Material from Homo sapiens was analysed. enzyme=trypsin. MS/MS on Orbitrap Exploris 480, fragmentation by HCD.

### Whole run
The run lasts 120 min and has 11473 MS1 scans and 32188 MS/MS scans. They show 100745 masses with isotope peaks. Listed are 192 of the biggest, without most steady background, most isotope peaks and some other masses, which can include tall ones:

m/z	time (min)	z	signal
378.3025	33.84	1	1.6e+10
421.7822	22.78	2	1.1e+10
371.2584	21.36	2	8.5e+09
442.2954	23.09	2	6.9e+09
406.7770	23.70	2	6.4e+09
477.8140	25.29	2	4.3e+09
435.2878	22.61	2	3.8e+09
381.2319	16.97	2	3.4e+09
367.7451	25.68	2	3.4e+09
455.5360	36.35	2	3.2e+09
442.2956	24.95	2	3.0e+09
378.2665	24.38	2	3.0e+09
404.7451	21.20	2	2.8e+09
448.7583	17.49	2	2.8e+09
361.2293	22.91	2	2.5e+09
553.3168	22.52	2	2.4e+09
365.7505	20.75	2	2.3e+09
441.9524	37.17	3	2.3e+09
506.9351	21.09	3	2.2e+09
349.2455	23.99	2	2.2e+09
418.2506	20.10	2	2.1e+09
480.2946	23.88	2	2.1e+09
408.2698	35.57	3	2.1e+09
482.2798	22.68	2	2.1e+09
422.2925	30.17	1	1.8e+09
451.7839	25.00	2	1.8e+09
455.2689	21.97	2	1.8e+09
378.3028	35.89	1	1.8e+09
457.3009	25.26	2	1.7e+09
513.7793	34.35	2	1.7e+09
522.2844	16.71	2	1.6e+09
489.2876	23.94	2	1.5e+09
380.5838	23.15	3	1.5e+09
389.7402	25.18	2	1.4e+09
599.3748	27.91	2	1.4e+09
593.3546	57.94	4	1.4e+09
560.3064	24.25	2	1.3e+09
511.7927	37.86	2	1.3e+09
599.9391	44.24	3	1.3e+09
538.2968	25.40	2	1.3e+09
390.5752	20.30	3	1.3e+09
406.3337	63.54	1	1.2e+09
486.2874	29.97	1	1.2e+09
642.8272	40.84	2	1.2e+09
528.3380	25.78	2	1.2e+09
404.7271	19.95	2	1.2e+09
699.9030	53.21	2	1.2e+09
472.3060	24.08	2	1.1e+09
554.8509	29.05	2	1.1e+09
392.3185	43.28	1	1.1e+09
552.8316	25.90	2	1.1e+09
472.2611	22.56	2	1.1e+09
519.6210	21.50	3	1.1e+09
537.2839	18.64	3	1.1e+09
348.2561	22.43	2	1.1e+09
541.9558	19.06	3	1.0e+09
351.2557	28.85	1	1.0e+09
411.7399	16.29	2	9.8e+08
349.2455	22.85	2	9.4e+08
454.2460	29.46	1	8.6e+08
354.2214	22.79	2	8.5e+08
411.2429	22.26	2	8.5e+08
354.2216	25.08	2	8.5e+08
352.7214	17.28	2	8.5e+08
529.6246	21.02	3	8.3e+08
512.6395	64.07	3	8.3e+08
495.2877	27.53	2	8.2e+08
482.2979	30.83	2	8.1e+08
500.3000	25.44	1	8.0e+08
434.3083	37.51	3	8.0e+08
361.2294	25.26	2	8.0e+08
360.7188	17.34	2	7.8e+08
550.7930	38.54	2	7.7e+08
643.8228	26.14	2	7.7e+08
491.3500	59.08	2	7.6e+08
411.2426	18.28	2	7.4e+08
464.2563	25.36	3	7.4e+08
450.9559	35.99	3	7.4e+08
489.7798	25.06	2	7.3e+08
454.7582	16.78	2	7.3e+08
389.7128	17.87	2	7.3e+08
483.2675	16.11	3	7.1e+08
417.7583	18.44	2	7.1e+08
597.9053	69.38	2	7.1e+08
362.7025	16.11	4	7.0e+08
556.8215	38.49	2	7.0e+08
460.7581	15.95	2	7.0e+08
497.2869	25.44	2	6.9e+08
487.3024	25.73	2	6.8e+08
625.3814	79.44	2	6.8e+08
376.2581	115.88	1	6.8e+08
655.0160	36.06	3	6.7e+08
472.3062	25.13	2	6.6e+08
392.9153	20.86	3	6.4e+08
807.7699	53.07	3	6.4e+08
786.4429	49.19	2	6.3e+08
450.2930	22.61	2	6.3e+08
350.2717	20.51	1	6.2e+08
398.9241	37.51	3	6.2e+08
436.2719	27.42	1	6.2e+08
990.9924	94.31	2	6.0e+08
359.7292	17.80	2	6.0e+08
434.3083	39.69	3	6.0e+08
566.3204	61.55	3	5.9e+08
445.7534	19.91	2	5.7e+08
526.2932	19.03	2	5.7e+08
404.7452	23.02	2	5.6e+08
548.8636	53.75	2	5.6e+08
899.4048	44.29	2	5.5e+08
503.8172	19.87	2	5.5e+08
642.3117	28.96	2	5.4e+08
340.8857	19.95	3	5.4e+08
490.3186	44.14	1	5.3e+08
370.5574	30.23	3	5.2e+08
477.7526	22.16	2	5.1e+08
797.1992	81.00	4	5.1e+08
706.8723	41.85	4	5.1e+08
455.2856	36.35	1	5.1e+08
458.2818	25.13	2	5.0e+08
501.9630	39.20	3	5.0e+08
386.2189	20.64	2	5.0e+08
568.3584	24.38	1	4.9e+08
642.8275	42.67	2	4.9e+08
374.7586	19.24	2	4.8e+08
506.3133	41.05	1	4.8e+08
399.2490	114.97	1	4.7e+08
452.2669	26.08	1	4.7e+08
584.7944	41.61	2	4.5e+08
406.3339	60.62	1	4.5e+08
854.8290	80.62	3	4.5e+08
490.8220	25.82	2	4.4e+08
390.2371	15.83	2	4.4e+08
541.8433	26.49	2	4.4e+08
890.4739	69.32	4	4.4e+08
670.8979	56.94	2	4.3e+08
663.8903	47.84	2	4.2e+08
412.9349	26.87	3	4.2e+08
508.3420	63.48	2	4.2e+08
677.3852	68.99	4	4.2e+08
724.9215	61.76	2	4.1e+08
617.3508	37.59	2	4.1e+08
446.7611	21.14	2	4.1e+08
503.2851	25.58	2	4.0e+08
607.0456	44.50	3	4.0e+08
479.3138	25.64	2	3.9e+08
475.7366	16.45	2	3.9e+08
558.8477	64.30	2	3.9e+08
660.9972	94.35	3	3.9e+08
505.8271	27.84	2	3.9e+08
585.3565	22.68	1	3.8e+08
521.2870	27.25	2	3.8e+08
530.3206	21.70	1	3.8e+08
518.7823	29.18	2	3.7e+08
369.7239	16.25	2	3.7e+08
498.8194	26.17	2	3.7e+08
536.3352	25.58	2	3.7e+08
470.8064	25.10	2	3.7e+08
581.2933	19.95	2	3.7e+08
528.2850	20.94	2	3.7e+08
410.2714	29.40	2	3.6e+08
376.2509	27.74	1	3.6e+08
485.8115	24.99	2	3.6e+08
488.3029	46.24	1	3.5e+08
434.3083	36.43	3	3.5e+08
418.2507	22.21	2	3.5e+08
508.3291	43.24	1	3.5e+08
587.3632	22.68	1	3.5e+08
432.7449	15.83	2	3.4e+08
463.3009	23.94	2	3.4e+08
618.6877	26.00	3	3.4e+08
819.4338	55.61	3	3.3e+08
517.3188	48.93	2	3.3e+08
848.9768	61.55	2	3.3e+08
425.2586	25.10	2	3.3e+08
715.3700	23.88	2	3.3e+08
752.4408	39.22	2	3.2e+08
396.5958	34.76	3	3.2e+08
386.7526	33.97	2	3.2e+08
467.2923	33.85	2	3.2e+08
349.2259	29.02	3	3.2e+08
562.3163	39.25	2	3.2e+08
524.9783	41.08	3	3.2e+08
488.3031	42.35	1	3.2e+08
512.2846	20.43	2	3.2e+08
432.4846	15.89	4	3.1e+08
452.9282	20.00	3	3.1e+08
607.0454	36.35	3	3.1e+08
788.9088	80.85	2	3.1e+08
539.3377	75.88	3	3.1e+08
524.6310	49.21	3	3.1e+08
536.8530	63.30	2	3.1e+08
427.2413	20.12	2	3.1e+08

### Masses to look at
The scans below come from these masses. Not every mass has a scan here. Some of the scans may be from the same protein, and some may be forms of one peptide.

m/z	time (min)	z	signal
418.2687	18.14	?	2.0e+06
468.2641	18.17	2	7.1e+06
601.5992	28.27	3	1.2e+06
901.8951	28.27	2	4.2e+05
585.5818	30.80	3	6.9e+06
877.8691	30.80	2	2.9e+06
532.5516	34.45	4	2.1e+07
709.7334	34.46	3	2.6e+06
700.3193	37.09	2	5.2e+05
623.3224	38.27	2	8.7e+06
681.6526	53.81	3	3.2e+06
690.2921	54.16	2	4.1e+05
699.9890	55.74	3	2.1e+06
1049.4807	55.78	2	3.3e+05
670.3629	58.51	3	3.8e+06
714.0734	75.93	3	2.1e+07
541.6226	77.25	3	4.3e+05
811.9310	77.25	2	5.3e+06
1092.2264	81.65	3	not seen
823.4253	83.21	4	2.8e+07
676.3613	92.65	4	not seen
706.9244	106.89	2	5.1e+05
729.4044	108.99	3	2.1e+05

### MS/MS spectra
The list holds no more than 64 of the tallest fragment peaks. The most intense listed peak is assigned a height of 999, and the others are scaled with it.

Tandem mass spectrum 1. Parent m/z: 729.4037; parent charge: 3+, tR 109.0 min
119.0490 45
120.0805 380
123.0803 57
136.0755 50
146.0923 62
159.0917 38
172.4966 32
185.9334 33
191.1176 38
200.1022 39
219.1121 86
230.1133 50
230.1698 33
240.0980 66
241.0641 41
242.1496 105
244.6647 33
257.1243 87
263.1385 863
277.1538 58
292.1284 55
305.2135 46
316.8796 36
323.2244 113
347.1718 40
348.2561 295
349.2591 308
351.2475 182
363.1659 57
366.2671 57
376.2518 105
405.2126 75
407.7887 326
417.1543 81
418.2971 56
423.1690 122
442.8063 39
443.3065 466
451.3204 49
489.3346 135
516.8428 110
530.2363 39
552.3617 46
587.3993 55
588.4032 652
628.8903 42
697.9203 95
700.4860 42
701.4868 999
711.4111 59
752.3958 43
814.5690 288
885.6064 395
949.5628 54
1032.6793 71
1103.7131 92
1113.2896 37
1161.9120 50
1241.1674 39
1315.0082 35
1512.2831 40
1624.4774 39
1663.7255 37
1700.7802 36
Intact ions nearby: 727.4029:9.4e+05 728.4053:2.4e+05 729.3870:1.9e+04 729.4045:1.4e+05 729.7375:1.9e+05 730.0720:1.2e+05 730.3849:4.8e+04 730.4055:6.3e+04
Candidate sequences:
- [TMTpro]-ALVLIAFAQYLQQC[Carbamidomethyl]PF (99%)
Source protein: Albumin (ALB, P02768)
Marked peaks: 263.14 y2; 423.17 y3; 376.25 b1; 489.33 b2; 588.40 b3; 701.49 b4; 814.57 b5; 885.61 b6; 1032.68 b7; 1103.71 b8; 348.26 a1; 191.12 int. AF-CO; 200.10 int. AQ; 219.11 int. AF; 242.15 int. LQ; 257.12 int. QQ; 277.15 int. YL; 292.13 int. QY; 347.17 int. FAQ; 363.17 int. AQY; 405.21 int. QYL; 417.15 int. QQC[Carbamidomethyl]; 530.24 int. LQQC[Carbamidomethyl]; 120.08 immonium F; 136.08 immonium Y; 305.21 tag ion

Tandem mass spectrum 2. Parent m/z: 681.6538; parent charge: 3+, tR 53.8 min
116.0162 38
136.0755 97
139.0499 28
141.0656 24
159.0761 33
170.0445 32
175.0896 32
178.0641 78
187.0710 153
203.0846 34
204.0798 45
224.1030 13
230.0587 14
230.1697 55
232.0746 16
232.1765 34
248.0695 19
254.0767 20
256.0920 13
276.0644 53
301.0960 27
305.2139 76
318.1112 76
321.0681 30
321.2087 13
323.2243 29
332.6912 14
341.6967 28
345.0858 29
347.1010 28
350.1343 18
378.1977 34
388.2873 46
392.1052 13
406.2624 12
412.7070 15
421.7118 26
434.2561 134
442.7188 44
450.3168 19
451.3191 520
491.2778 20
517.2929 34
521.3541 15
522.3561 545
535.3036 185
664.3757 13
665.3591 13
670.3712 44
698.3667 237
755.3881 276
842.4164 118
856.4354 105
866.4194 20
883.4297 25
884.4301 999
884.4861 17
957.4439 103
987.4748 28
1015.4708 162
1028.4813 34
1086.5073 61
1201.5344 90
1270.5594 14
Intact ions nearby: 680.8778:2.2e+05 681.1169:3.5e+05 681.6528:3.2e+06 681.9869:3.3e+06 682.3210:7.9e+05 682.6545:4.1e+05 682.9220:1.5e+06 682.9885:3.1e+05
Candidate sequences:
- [TMTpro]-ETYGEMADC[Carbamidomethyl]C[Carbamidomethyl]AK[TMTpro] (99%)
Source protein: Albumin (ALB, P02768)
Marked peaks: 451.32 y1; 522.36 y2; 341.70 y3++; 842.42 y4; 421.71 y4++; 957.44 y5; 1028.48 y6; 434.26 b1; 535.30 b2; 698.37 b3; 755.39 b4; 884.43 b5; 1015.47 b6; 1086.51 b7; 1201.53 b8; 664.38 y3-H2O; 665.36 y3-NH3; 1270.56 y8-H2O; 517.29 b2-H2O; 866.42 b5-H2O; 406.26 a1; 670.37 a3; 856.44 a5; 987.47 a6; 159.08 int. GE-CO; 175.09 int. MA-CO; 187.07 int. GE; 203.08 int. MA; 204.08 int. C[Carbamidomethyl]A-CO; 232.07 int. C[Carbamidomethyl]A; 248.07 int. DC[Carbamidomethyl]-CO; 276.06 int. DC[Carbamidomethyl]; 318.11 int. GEM; 321.07 int. C[Carbamidomethyl]C[Carbamidomethyl]; 347.10 int. ADC[Carbamidomethyl]; 350.13 int. YGE; 392.11 int. C[Carbamidomethyl]C[Carbamidomethyl]A; 136.08 immonium Y; 305.21 tag ion

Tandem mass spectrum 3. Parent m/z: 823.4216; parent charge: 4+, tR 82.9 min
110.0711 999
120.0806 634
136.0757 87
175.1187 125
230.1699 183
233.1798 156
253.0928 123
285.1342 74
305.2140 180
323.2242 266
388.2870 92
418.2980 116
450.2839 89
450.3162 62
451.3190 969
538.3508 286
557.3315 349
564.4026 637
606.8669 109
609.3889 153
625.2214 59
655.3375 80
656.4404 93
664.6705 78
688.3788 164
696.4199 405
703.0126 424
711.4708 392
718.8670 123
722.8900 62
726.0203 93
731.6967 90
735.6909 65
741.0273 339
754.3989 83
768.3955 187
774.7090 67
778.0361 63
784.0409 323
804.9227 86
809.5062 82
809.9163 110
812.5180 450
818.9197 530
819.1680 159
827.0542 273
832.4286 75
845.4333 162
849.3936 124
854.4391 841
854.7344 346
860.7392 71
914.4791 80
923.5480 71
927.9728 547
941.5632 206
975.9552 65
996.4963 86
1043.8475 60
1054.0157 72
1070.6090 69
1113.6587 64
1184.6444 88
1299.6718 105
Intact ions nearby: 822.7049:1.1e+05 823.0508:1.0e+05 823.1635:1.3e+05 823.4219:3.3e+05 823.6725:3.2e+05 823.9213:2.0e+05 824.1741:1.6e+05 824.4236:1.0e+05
Candidate sequences:
- [TMTpro]-LVRPEVDVM[Dioxidation]C[Carbamidomethyl]TAFHDNEETFLK[TMTpro] (90%)
Source protein: Albumin (ALB, P02768)
Marked peaks: 451.32 y1; 564.40 y2; 711.47 y3; 812.52 y4; 941.56 y5; 1070.61 y6; 1184.64 y7; 1299.67 y8; 718.87 y9++; 418.30 b1; 450.28 b5++; 1113.66 b7; 557.33 b7++; 606.87 b8++; 688.38 b9++; 768.40 b10++; 818.92 b11++; 854.44 b12++; 927.97 b13++; 996.50 b14++; 664.67 b14+++; 1054.02 b15++; 703.01 b15+++; 741.03 b16+++; 784.04 b17+++; 827.05 b18+++; 860.74 b19+++; 923.55 y5-H2O; 656.44 b3-NH3; 809.92 b11-H2O++; 845.43 b12-H2O++; 819.17 precursor-NH3++++; 253.09 int. HD; 285.13 int. FH; 110.07 immonium H; 120.08 immonium F; 305.21 tag ion

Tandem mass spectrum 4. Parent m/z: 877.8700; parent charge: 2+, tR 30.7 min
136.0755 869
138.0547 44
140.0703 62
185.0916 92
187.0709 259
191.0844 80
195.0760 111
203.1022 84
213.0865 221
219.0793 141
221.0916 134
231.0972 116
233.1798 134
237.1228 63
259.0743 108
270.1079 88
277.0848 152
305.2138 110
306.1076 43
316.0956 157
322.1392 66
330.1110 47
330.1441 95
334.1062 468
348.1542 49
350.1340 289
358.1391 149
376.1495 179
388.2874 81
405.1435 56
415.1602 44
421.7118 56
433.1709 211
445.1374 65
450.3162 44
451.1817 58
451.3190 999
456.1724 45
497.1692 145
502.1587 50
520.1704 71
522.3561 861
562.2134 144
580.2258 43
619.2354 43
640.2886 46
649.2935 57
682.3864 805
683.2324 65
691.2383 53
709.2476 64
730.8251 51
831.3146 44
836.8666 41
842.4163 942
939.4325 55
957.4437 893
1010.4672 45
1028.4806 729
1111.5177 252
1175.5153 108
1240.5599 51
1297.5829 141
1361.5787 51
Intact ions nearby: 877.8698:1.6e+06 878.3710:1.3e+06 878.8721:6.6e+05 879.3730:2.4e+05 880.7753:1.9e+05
Compared with scan 2, this peptide measures about 288.21 Da lighter. Shared peaks include scan 2's y1, y2, y4, y5 and y6.
Candidate sequences:
- ETYGEM[Oxidation]ADC[Carbamidomethyl]C[Carbamidomethyl]AK[TMTpro] (99%)
Source protein: Albumin (ALB, P02768)
Marked peaks: 451.32 y1; 522.36 y2; 682.39 y3; 842.42 y4; 957.44 y5; 1028.48 y6; 1175.52 y7; 1361.58 y9; 231.10 b2; 451.18 b4; 580.23 b5; 939.43 y5-H2O; 1010.47 y6-H2O; 1111.52 y7-CH4SO; 1240.56 y8-CH4SO; 1297.58 y9-CH4SO; 213.09 b2-H2O; 376.15 b3-H2O; 433.17 b4-H2O; 562.21 b5-H2O; 709.25 b6-H2O; 203.10 a2; 187.07 int. GE; 191.08 int. M[Oxidation]A-CO; 219.08 int. M[Oxidation]A; 221.09 int. YG; 259.07 int. EM[Oxidation]-H2O; 277.08 int. EM[Oxidation]; 316.10 int. GEM[Oxidation]-H2O; 322.14 int. TYG; 334.11 int. GEM[Oxidation]; 350.13 int. YGE; 405.14 int. GEM[Oxidation]A; 497.17 int. YGEM[Oxidation]; 136.08 immonium Y; 305.21 tag ion

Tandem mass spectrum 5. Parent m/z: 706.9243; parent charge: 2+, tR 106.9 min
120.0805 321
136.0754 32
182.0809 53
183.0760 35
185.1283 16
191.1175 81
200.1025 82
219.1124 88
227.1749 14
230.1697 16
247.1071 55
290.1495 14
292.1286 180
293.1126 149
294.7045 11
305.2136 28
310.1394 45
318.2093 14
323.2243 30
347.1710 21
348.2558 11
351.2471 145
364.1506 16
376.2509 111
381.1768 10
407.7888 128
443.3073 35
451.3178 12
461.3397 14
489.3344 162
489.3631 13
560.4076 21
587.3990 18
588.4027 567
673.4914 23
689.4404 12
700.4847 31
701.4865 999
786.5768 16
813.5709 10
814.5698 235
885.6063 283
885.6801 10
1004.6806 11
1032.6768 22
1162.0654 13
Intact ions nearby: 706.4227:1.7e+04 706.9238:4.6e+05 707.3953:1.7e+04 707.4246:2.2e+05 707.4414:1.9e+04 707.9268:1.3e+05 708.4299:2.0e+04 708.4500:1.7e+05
Against scan 1, the neutral mass is about 773.36 Da lighter. The peaks in common include scan 1's b1, b2, b3, b4, b5, b6 and b7.
Candidate sequences:
- [TMTpro]-ALVLIAFAQY (99%)
Source protein: Albumin (ALB, P02768)
Marked peaks: 182.08 y1; 310.14 y2; 381.18 y3; 376.25 b1; 489.33 b2; 588.40 b3; 701.49 b4; 814.57 b5; 885.61 b6; 1032.68 b7; 292.13 y2-H2O; 293.11 y2-NH3; 364.15 y3-NH3; 348.26 a1; 461.34 a2; 560.41 a3; 673.49 a4; 786.58 a5; 1004.68 a7; 185.13 int. IA; 191.12 int. AF-CO; 200.10 int. AQ; 219.11 int. AF; 227.17 int. LI; 290.15 int. AFA; 347.17 int. FAQ; 120.08 immonium F; 136.08 immonium Y; 305.21 tag ion

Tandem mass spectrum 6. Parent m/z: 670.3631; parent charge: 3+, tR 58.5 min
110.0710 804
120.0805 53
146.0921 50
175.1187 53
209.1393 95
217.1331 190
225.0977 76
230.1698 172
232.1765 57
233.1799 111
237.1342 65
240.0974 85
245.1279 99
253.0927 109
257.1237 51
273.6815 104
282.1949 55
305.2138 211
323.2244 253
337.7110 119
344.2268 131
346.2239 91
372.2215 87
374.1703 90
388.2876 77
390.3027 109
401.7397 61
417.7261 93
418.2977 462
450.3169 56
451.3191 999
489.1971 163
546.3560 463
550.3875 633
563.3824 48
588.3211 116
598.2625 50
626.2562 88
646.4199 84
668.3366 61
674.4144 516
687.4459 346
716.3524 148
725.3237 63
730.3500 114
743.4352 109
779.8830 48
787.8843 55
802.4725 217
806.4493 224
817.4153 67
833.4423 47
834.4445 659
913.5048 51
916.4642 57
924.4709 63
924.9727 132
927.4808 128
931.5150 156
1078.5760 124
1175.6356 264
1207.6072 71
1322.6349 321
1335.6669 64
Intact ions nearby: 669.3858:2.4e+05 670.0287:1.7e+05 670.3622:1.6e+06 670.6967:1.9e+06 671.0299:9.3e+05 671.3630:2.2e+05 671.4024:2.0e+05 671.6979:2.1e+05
Candidate sequences:
- [TMTpro]-LQQC[Carbamidomethyl]PFEDHVK[TMTpro] (99%)
Source protein: Albumin (ALB, P02768)
Marked peaks: 451.32 y1; 550.39 y2; 687.45 y3; 344.23 y3++; 802.47 y4; 401.74 y4++; 1175.64 y7; 588.32 y7++; 1335.67 y8; 668.34 y8++; 418.30 b1; 546.36 b2; 674.41 b3; 834.44 b4; 1207.61 b7; 1322.63 b8; 730.35 b9++; 779.88 b10++; 787.88 y10-NH3++; 817.42 b4-NH3; 390.30 a1; 646.42 a3; 806.45 a4; 209.14 int. HV-CO; 217.13 int. PF-CO; 225.10 int. DH-CO; 237.13 int. HV; 245.13 int. PF; 253.09 int. DH; 257.12 int. QQ; 374.17 int. PFE; 489.20 int. PFED; 626.26 int. PFEDH; 725.32 int. PFEDHV; 110.07 immonium H; 120.08 immonium F; 305.21 tag ion

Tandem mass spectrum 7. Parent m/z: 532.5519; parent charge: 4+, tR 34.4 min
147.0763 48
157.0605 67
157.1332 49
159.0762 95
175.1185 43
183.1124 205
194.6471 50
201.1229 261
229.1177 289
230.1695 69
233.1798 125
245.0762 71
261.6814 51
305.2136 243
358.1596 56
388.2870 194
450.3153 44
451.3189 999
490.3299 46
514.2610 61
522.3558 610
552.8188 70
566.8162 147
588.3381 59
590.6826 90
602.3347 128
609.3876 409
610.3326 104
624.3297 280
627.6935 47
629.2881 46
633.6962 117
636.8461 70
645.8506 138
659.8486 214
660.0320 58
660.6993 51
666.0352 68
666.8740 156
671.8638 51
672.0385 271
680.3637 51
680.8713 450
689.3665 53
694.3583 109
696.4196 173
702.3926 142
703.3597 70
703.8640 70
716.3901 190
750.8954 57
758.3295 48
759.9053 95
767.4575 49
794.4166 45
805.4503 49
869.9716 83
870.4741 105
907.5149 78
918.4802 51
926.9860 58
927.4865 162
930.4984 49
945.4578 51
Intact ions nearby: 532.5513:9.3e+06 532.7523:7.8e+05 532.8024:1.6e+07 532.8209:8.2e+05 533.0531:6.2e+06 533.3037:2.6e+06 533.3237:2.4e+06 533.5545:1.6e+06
Candidate sequences:
- LDELRDEGK[TMTpro]ASSAK[TMTpro] (99%)
Source protein: Albumin (ALB, P02768)
Marked peaks: 451.32 y1; 522.36 y2; 261.68 y2++; 609.39 y3; 696.42 y4; 767.46 y5; 590.68 y11+++; 633.70 y12+++; 672.04 y13+++; 229.12 b2; 358.16 b3; 680.87 b9++; 716.39 b10++; 759.91 b11++; 671.86 b9-H2O++; 750.90 b11-H2O++; 794.42 b12-H2O++; 201.12 a2; 159.08 int. AS; 245.08 int. DE; 490.33 int. GK[TMTpro]; 514.26 int. DELR; 305.21 tag ion

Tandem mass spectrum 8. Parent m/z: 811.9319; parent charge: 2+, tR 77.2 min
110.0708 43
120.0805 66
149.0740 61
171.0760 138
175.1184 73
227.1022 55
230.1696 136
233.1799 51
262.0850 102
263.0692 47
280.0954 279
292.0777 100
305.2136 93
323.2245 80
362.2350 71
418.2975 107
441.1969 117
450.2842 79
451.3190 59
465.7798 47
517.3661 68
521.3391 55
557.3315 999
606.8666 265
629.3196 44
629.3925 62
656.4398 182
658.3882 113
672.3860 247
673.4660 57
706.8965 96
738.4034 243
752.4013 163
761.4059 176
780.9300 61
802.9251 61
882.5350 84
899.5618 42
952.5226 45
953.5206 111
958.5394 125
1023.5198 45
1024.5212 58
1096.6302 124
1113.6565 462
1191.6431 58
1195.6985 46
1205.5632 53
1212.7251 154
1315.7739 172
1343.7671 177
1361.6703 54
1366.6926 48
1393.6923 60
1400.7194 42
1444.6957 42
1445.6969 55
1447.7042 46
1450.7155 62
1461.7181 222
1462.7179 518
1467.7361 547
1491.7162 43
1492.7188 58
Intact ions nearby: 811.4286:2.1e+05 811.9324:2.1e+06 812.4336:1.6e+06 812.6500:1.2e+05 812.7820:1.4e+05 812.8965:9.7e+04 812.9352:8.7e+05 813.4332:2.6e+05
Against scan 3, this peptide measures about 1667.81 Da lighter. Shared peaks include that scan's b1, b5++, b7, b7++ and b8++.
Candidate sequences:
- [TMTpro]-LVRPEVDVMC[Carbamidomethyl]T (99%)
Source protein: Albumin (ALB, P02768)
Marked peaks: 280.10 y2; 1205.56 y10; 418.30 b1; 517.37 b2; 673.47 b3; 899.56 b5; 450.28 b5++; 1113.66 b7; 557.33 b7++; 1212.73 b8; 606.87 b8++; 1343.77 b9; 672.39 b9++; 752.40 b10++; 262.09 y2-H2O; 656.44 b3-NH3; 882.54 b5-NH3; 1096.63 b7-NH3; 1195.70 b8-NH3; 1315.77 a9; 802.93 precursor-H2O++; 227.10 int. PE; 292.08 int. MC[Carbamidomethyl]; 441.20 int. PEVD; 305.21 tag ion

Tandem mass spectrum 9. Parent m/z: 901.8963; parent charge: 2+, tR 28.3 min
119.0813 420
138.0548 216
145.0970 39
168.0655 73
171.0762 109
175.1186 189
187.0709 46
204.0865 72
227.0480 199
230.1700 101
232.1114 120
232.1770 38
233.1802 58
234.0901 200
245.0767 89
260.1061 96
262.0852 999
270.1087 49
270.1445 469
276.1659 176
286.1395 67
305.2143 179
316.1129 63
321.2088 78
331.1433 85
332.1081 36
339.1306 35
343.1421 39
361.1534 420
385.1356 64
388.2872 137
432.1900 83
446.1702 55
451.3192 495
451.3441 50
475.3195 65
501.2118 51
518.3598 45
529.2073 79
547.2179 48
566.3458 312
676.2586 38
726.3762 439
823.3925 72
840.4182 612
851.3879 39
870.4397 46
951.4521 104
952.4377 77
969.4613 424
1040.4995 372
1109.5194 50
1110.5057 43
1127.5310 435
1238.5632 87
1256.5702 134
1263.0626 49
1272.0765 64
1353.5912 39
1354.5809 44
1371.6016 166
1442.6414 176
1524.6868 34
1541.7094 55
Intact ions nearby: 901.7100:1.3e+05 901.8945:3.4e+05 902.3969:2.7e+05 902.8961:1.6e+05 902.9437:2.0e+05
Candidate sequences:
- TC[Carbamidomethyl]VADESAENC[Carbamidomethyl]DK[TMTpro] (99%)
Source protein: Albumin (ALB, P02768)
Marked peaks: 451.32 y1; 566.35 y2; 726.38 y3; 840.42 y4; 969.46 y5; 1040.50 y6; 1127.53 y7; 1256.57 y8; 1371.60 y9; 1442.64 y10; 1541.71 y11; 262.09 b2; 361.15 b3; 432.19 b4; 547.22 b5; 676.26 b6; 823.39 y4-NH3; 951.45 y5-H2O; 952.44 y5-NH3; 1109.52 y7-H2O; 1110.51 y7-NH3; 1238.56 y8-H2O; 1353.59 y9-H2O; 1354.58 y9-NH3; 1524.69 y11-NH3; 343.14 b3-H2O; 529.21 b5-H2O; 234.09 a2; 187.07 int. AD; 232.11 int. C[Carbamidomethyl]V-CO; 245.08 int. DE; 260.11 int. C[Carbamidomethyl]V; 286.14 int. VAD; 316.11 int. ADE; 331.14 int. C[Carbamidomethyl]VA; 332.11 int. DES; 446.17 int. C[Carbamidomethyl]VAD; 305.21 tag ion

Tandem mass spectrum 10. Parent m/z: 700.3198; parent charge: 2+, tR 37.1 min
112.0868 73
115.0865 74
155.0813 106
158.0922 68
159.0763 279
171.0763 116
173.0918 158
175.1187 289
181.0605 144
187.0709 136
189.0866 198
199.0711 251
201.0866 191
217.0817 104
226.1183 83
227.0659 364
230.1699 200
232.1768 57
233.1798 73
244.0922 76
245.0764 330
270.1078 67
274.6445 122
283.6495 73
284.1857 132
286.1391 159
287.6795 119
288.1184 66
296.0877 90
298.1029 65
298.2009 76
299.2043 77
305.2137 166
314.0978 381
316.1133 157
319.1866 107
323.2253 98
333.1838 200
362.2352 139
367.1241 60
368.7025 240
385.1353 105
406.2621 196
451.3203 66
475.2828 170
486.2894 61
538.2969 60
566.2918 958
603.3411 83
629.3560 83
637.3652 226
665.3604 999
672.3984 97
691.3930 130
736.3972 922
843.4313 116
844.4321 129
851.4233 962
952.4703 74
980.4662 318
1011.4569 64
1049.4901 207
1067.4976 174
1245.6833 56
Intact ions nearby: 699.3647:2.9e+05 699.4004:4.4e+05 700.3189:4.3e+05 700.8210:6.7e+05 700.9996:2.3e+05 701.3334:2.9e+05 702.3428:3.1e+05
Candidate sequences:
- [TMTpro]-TC[Carbamidomethyl]VADESAEN (99%)
Source protein: Albumin (ALB, P02768)
Marked peaks: 406.26 b1; 566.29 b2; 665.36 b3; 736.40 b4; 851.42 b5; 980.47 b6; 1067.50 b7; 244.09 y2-H2O; 245.08 y2-NH3; 316.11 y3-NH3; 1049.49 b7-H2O; 538.30 a2; 637.37 a3; 952.47 a6; 159.08 int. SA; 173.09 int. AE-CO; 187.07 int. AD; 189.09 int. ES-CO; 199.07 int. ES-H2O; 201.09 int. AE; 217.08 int. ES; 270.11 int. ESA-H2O; 286.14 int. VAD; 288.12 int. ESA; 305.21 tag ion

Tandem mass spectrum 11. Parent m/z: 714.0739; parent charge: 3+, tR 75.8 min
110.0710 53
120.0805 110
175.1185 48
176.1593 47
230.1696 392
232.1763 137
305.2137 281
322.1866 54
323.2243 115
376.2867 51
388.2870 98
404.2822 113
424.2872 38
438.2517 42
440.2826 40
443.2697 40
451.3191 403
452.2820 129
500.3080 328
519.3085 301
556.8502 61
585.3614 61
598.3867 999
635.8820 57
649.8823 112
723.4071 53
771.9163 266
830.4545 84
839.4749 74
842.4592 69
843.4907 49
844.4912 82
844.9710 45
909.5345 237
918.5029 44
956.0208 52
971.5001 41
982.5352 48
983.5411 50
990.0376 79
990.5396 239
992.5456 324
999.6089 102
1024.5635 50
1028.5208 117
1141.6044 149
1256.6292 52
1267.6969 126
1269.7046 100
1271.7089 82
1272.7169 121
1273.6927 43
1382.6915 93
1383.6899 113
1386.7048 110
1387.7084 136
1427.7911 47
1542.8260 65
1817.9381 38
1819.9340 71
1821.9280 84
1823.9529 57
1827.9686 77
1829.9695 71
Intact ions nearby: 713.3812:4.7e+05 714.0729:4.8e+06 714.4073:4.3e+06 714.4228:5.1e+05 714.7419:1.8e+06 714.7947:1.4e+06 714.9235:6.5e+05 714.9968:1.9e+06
Candidate sequences:
- [TMTpro]-FK[TMTpro]DLGEEN[Deamidated]FK[TMTpro] (99%)
Source protein: Albumin (ALB, P02768)
Marked peaks: 451.32 y1; 598.39 y2; 842.46 y4; 971.50 y5; 1028.52 y6; 1141.60 y7; 1256.63 y8; 844.97 y9++; 452.28 b1; 999.61 b3; 500.31 b3++; 556.85 b4++; 585.36 b5++; 649.88 b6++; 1427.79 b7; 1542.83 b8; 771.92 b8++; 424.29 a1; 120.08 immonium F; 305.21 tag ion

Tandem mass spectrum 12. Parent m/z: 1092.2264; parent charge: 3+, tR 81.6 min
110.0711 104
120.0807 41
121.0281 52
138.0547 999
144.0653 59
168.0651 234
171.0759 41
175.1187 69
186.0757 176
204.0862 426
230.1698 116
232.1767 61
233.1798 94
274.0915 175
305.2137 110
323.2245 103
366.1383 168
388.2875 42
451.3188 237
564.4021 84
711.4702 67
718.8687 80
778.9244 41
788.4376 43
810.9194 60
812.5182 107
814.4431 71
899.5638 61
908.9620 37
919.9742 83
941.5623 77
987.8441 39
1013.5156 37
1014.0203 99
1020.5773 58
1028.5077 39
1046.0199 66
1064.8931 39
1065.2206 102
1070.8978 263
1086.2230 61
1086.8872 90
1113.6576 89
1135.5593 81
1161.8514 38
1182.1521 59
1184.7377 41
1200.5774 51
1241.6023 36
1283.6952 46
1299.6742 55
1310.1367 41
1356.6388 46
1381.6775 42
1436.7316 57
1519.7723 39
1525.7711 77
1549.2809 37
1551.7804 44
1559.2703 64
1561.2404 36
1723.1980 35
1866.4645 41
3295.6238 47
Relative to scan 3, this peptide measures about 16.00 Da lighter. Shared peaks include scan 3's b7, y1, y2, y3, y4, y5, y8 and y9++. Shifted by that mass, divided by the ion's charge: scan 3's b11++ to 810.92, b13++ to 919.97, b15++ to 1046.02.
Candidate sequences:
- [TMTpro]-LVRPEVDVM[Oxidation]C[Carbamidomethyl]TAFHDNEETFLK[TMTpro] (99%)
Source protein: Albumin (ALB, P02768)
Marked peaks: 451.32 y1; 564.40 y2; 711.47 y3; 812.52 y4; 941.56 y5; 1299.67 y8; 1436.73 y9; 718.87 y9++; 899.56 b5; 1113.66 b7; 810.92 b11++; 919.97 b13++; 1046.02 b15++; 1070.90 precursor-CH4SO+++; 1086.22 precursor-H2O+++; 110.07 immonium H; 120.08 immonium F; 305.21 tag ion

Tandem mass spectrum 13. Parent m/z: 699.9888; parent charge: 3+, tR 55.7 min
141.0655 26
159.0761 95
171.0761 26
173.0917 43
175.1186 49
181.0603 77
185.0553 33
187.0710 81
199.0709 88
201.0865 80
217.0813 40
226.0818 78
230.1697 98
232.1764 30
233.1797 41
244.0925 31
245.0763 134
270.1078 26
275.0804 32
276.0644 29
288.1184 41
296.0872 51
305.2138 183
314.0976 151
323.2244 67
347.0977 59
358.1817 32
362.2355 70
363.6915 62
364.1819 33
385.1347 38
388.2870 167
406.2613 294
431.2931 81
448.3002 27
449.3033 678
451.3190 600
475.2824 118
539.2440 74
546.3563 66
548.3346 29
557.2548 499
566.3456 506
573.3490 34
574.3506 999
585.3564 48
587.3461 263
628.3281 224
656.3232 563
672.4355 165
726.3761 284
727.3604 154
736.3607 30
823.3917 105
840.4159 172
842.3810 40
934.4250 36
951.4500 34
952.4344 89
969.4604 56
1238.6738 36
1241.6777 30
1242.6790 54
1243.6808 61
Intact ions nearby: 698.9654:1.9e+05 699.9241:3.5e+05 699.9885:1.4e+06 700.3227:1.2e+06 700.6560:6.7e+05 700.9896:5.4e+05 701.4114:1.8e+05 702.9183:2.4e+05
Against scan 9, this peptide measures about 295.17 Da heavier. The peaks in common include scan 9's y1, y2, y3, y4 and y5. Moved by the same mass: that scan's b2 to 557.25, b3 to 656.32, b4 to 727.36, b5 to 842.38.
Candidate sequences:
- [TMTpro]-TC[Trioxidation]VADESAENC[Carbamidomethyl]DK[TMTpro] (90%)
Source protein: Albumin (ALB, P02768)
Marked peaks: 451.32 y1; 566.35 y2; 726.38 y3; 363.69 y3++; 840.42 y4; 969.46 y5; 406.26 b1; 557.25 b2; 656.32 b3; 727.36 b4; 842.38 b5; 548.33 y2-H2O; 823.39 y4-NH3; 951.45 y5-H2O; 952.43 y5-NH3; 539.24 b2-H2O; 628.33 a3; 141.07 int. SA-H2O; 159.08 int. SA; 173.09 int. AE-CO; 187.07 int. AD; 199.07 int. ES-H2O; 201.09 int. AE; 217.08 int. ES; 226.08 int. EN-H2O; 244.09 int. EN; 245.08 int. DE; 270.11 int. ESA-H2O; 275.08 int. NC[Carbamidomethyl]; 276.06 int. C[Carbamidomethyl]D; 288.12 int. ESA; 305.21 tag ion

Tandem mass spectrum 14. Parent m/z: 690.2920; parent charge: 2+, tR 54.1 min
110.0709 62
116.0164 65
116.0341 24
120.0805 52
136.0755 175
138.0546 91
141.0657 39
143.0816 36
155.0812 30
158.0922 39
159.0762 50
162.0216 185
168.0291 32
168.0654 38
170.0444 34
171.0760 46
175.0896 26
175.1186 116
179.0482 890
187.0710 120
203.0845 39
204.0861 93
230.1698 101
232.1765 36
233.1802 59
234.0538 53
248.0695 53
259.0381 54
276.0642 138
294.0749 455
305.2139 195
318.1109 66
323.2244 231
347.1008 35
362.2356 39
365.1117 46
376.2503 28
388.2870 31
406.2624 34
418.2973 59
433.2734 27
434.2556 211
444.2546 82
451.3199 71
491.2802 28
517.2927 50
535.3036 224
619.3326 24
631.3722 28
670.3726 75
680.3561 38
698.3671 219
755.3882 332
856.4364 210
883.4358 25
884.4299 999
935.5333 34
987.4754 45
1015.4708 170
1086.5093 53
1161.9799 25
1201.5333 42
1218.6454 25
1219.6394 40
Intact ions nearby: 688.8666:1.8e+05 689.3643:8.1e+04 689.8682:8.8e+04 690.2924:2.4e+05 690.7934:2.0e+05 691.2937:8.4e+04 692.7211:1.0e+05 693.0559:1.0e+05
Relative to scan 2, the neutral mass is about 663.37 Da lighter. Recurring here: that scan's b1, b2, b3, b4, b5, b6, b7 and b8. Moved by the same mass: scan 2's y4 to 179.05 (y1 here), y5 to 294.07 (y2 here), y6 to 365.11 (y3 here).
Candidate sequences:
- [TMTpro]-ETYGEMADC[Carbamidomethyl] (99%)
Source protein: Albumin (ALB, P02768)
Marked peaks: 179.05 y1; 294.07 y2; 365.11 y3; 434.26 b1; 535.30 b2; 698.37 b3; 755.39 b4; 884.43 b5; 1015.47 b6; 1086.51 b7; 1201.53 b8; 276.06 y2-H2O; 347.10 y3-H2O; 517.29 b2-H2O; 680.36 b3-H2O; 406.26 a1; 670.37 a3; 856.44 a5; 987.48 a6; 159.08 int. GE-CO; 175.09 int. MA-CO; 187.07 int. GE; 203.08 int. MA; 318.11 int. GEM; 136.08 immonium Y; 305.21 tag ion

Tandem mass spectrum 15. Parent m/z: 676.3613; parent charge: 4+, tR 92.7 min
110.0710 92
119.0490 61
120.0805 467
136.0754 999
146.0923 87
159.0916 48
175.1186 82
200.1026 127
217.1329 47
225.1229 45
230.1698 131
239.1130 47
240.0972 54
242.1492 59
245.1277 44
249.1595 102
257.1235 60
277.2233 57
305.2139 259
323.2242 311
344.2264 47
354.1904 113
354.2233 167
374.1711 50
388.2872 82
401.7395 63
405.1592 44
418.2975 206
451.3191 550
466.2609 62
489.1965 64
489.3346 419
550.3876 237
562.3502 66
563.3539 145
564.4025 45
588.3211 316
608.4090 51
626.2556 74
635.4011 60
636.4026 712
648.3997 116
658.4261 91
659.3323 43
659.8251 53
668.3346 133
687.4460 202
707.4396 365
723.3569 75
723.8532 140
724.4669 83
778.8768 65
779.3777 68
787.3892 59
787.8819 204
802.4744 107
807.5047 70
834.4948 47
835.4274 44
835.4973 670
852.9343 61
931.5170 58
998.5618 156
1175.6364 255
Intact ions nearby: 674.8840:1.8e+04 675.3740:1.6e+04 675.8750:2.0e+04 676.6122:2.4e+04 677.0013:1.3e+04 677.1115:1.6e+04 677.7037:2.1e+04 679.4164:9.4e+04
Relative to scan 6, the neutral mass is about 693.35 Da heavier. Shared peaks include that scan's y2, y3, y3++, y4, y4++, y7, y7++ and y8++.
Candidate sequences:
- [TMTpro]-IAFAQYLQQC[Carbamidomethyl]PFEDHVK[TMTpro] (99%)
Source protein: Albumin (ALB, P02768)
Marked peaks: 451.32 y1; 550.39 y2; 687.45 y3; 344.23 y3++; 802.47 y4; 401.74 y4++; 931.52 y5; 466.26 y5++; 1175.64 y7; 588.32 y7++; 668.33 y8++; 852.93 y11++; 418.30 b1; 489.33 b2; 636.40 b3; 707.44 b4; 835.50 b5; 998.56 b6; 659.33 y8-H2O++; 659.83 y8-NH3++; 723.36 y9-H2O++; 723.85 y9-NH3++; 787.39 y10-H2O++; 787.88 y10-NH3++; 608.41 a3; 807.50 a5; 200.10 int. AQ; 217.13 int. PF-CO; 242.15 int. LQ; 245.13 int. PF; 257.12 int. QQ; 374.17 int. PFE; 405.16 int. C[Carbamidomethyl]PF; 489.20 int. PFED; 626.26 int. PFEDH; 110.07 immonium H; 120.08 immonium F; 136.08 immonium Y; 305.21 tag ion

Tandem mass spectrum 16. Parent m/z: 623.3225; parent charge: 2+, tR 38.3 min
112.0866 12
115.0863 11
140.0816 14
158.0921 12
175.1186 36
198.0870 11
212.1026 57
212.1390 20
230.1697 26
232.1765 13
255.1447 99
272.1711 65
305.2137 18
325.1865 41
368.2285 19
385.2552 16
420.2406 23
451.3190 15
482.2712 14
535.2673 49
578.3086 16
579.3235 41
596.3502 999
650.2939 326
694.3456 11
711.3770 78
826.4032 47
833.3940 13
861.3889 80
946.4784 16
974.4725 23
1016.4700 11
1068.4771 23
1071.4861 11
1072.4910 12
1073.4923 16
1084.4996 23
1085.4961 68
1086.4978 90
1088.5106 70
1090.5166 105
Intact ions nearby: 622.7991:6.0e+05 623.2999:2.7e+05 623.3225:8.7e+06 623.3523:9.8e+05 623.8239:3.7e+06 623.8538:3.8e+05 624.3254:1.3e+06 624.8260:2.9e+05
Candidate sequences:
- [TMTpro]-DDN[Deamidated]PNLPR (99%)
Source protein: Albumin (ALB, P02768)
Marked peaks: 175.12 y1; 272.17 y2; 385.26 y3; 596.35 y5; 711.38 y6; 826.40 y7; 420.24 b1; 535.27 b2; 650.29 b3; 861.39 b5; 974.47 b6; 158.09 y1-NH3; 255.14 y2-NH3; 368.23 y3-NH3; 482.27 y4-NH3; 579.32 y5-NH3; 694.35 y6-NH3; 833.39 a5; 946.48 a6; 212.10 int. PN; 325.19 int. PNL; 112.09 immonium R-NH3; 305.21 tag ion

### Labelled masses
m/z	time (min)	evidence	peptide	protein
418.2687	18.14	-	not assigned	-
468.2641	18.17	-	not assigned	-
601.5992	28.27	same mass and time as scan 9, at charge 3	TC[Carbamidomethyl]VADESAENC[Carbamidomethyl]DK[TMTpro]	ALB
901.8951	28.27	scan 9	TC[Carbamidomethyl]VADESAENC[Carbamidomethyl]DK[TMTpro]	ALB
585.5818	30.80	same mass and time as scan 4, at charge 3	ETYGEM[Oxidation]ADC[Carbamidomethyl]C[Carbamidomethyl]AK[TMTpro]	ALB
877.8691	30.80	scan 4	ETYGEM[Oxidation]ADC[Carbamidomethyl]C[Carbamidomethyl]AK[TMTpro]	ALB
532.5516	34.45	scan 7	LDELRDEGK[TMTpro]ASSAK[TMTpro]	ALB
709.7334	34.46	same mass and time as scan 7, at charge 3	LDELRDEGK[TMTpro]ASSAK[TMTpro]	ALB
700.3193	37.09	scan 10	[TMTpro]-TC[Carbamidomethyl]VADESAEN	ALB
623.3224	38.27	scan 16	[TMTpro]-DDN[Deamidated]PNLPR	ALB
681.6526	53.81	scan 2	[TMTpro]-ETYGEMADC[Carbamidomethyl]C[Carbamidomethyl]AK[TMTpro]	ALB
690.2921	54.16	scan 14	[TMTpro]-ETYGEMADC[Carbamidomethyl]	ALB
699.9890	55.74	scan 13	[TMTpro]-TC[Trioxidation]VADESAENC[Carbamidomethyl]DK[TMTpro]	ALB
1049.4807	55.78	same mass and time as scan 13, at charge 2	[TMTpro]-TC[Trioxidation]VADESAENC[Carbamidomethyl]DK[TMTpro]	ALB
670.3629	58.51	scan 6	[TMTpro]-LQQC[Carbamidomethyl]PFEDHVK[TMTpro]	ALB
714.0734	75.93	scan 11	[TMTpro]-FK[TMTpro]DLGEEN[Deamidated]FK[TMTpro]	ALB
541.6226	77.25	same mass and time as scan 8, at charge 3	[TMTpro]-LVRPEVDVMC[Carbamidomethyl]T	ALB
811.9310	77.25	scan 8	[TMTpro]-LVRPEVDVMC[Carbamidomethyl]T	ALB
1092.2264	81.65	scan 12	[TMTpro]-LVRPEVDVM[Oxidation]C[Carbamidomethyl]TAFHDNEETFLK[TMTpro]	ALB
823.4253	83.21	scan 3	[TMTpro]-LVRPEVDVM[Dioxidation]C[Carbamidomethyl]TAFHDNEETFLK[TMTpro]	ALB
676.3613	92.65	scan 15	[TMTpro]-IAFAQYLQQC[Carbamidomethyl]PFEDHVK[TMTpro]	ALB
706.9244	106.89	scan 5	[TMTpro]-ALVLIAFAQY	ALB
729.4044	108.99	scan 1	[TMTpro]-ALVLIAFAQYLQQC[Carbamidomethyl]PF	ALB

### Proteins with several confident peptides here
- Scans 1, 2, 3, 4, 5, 6, 7, 8, 9, 10, 11, 12, 13, 14, 15 and 16: 13 peptides of Albumin (ALB, P02768). These scans cover residues 35-65, 76-88, 106-117, 131-160 and 206-219 of its 609 residues.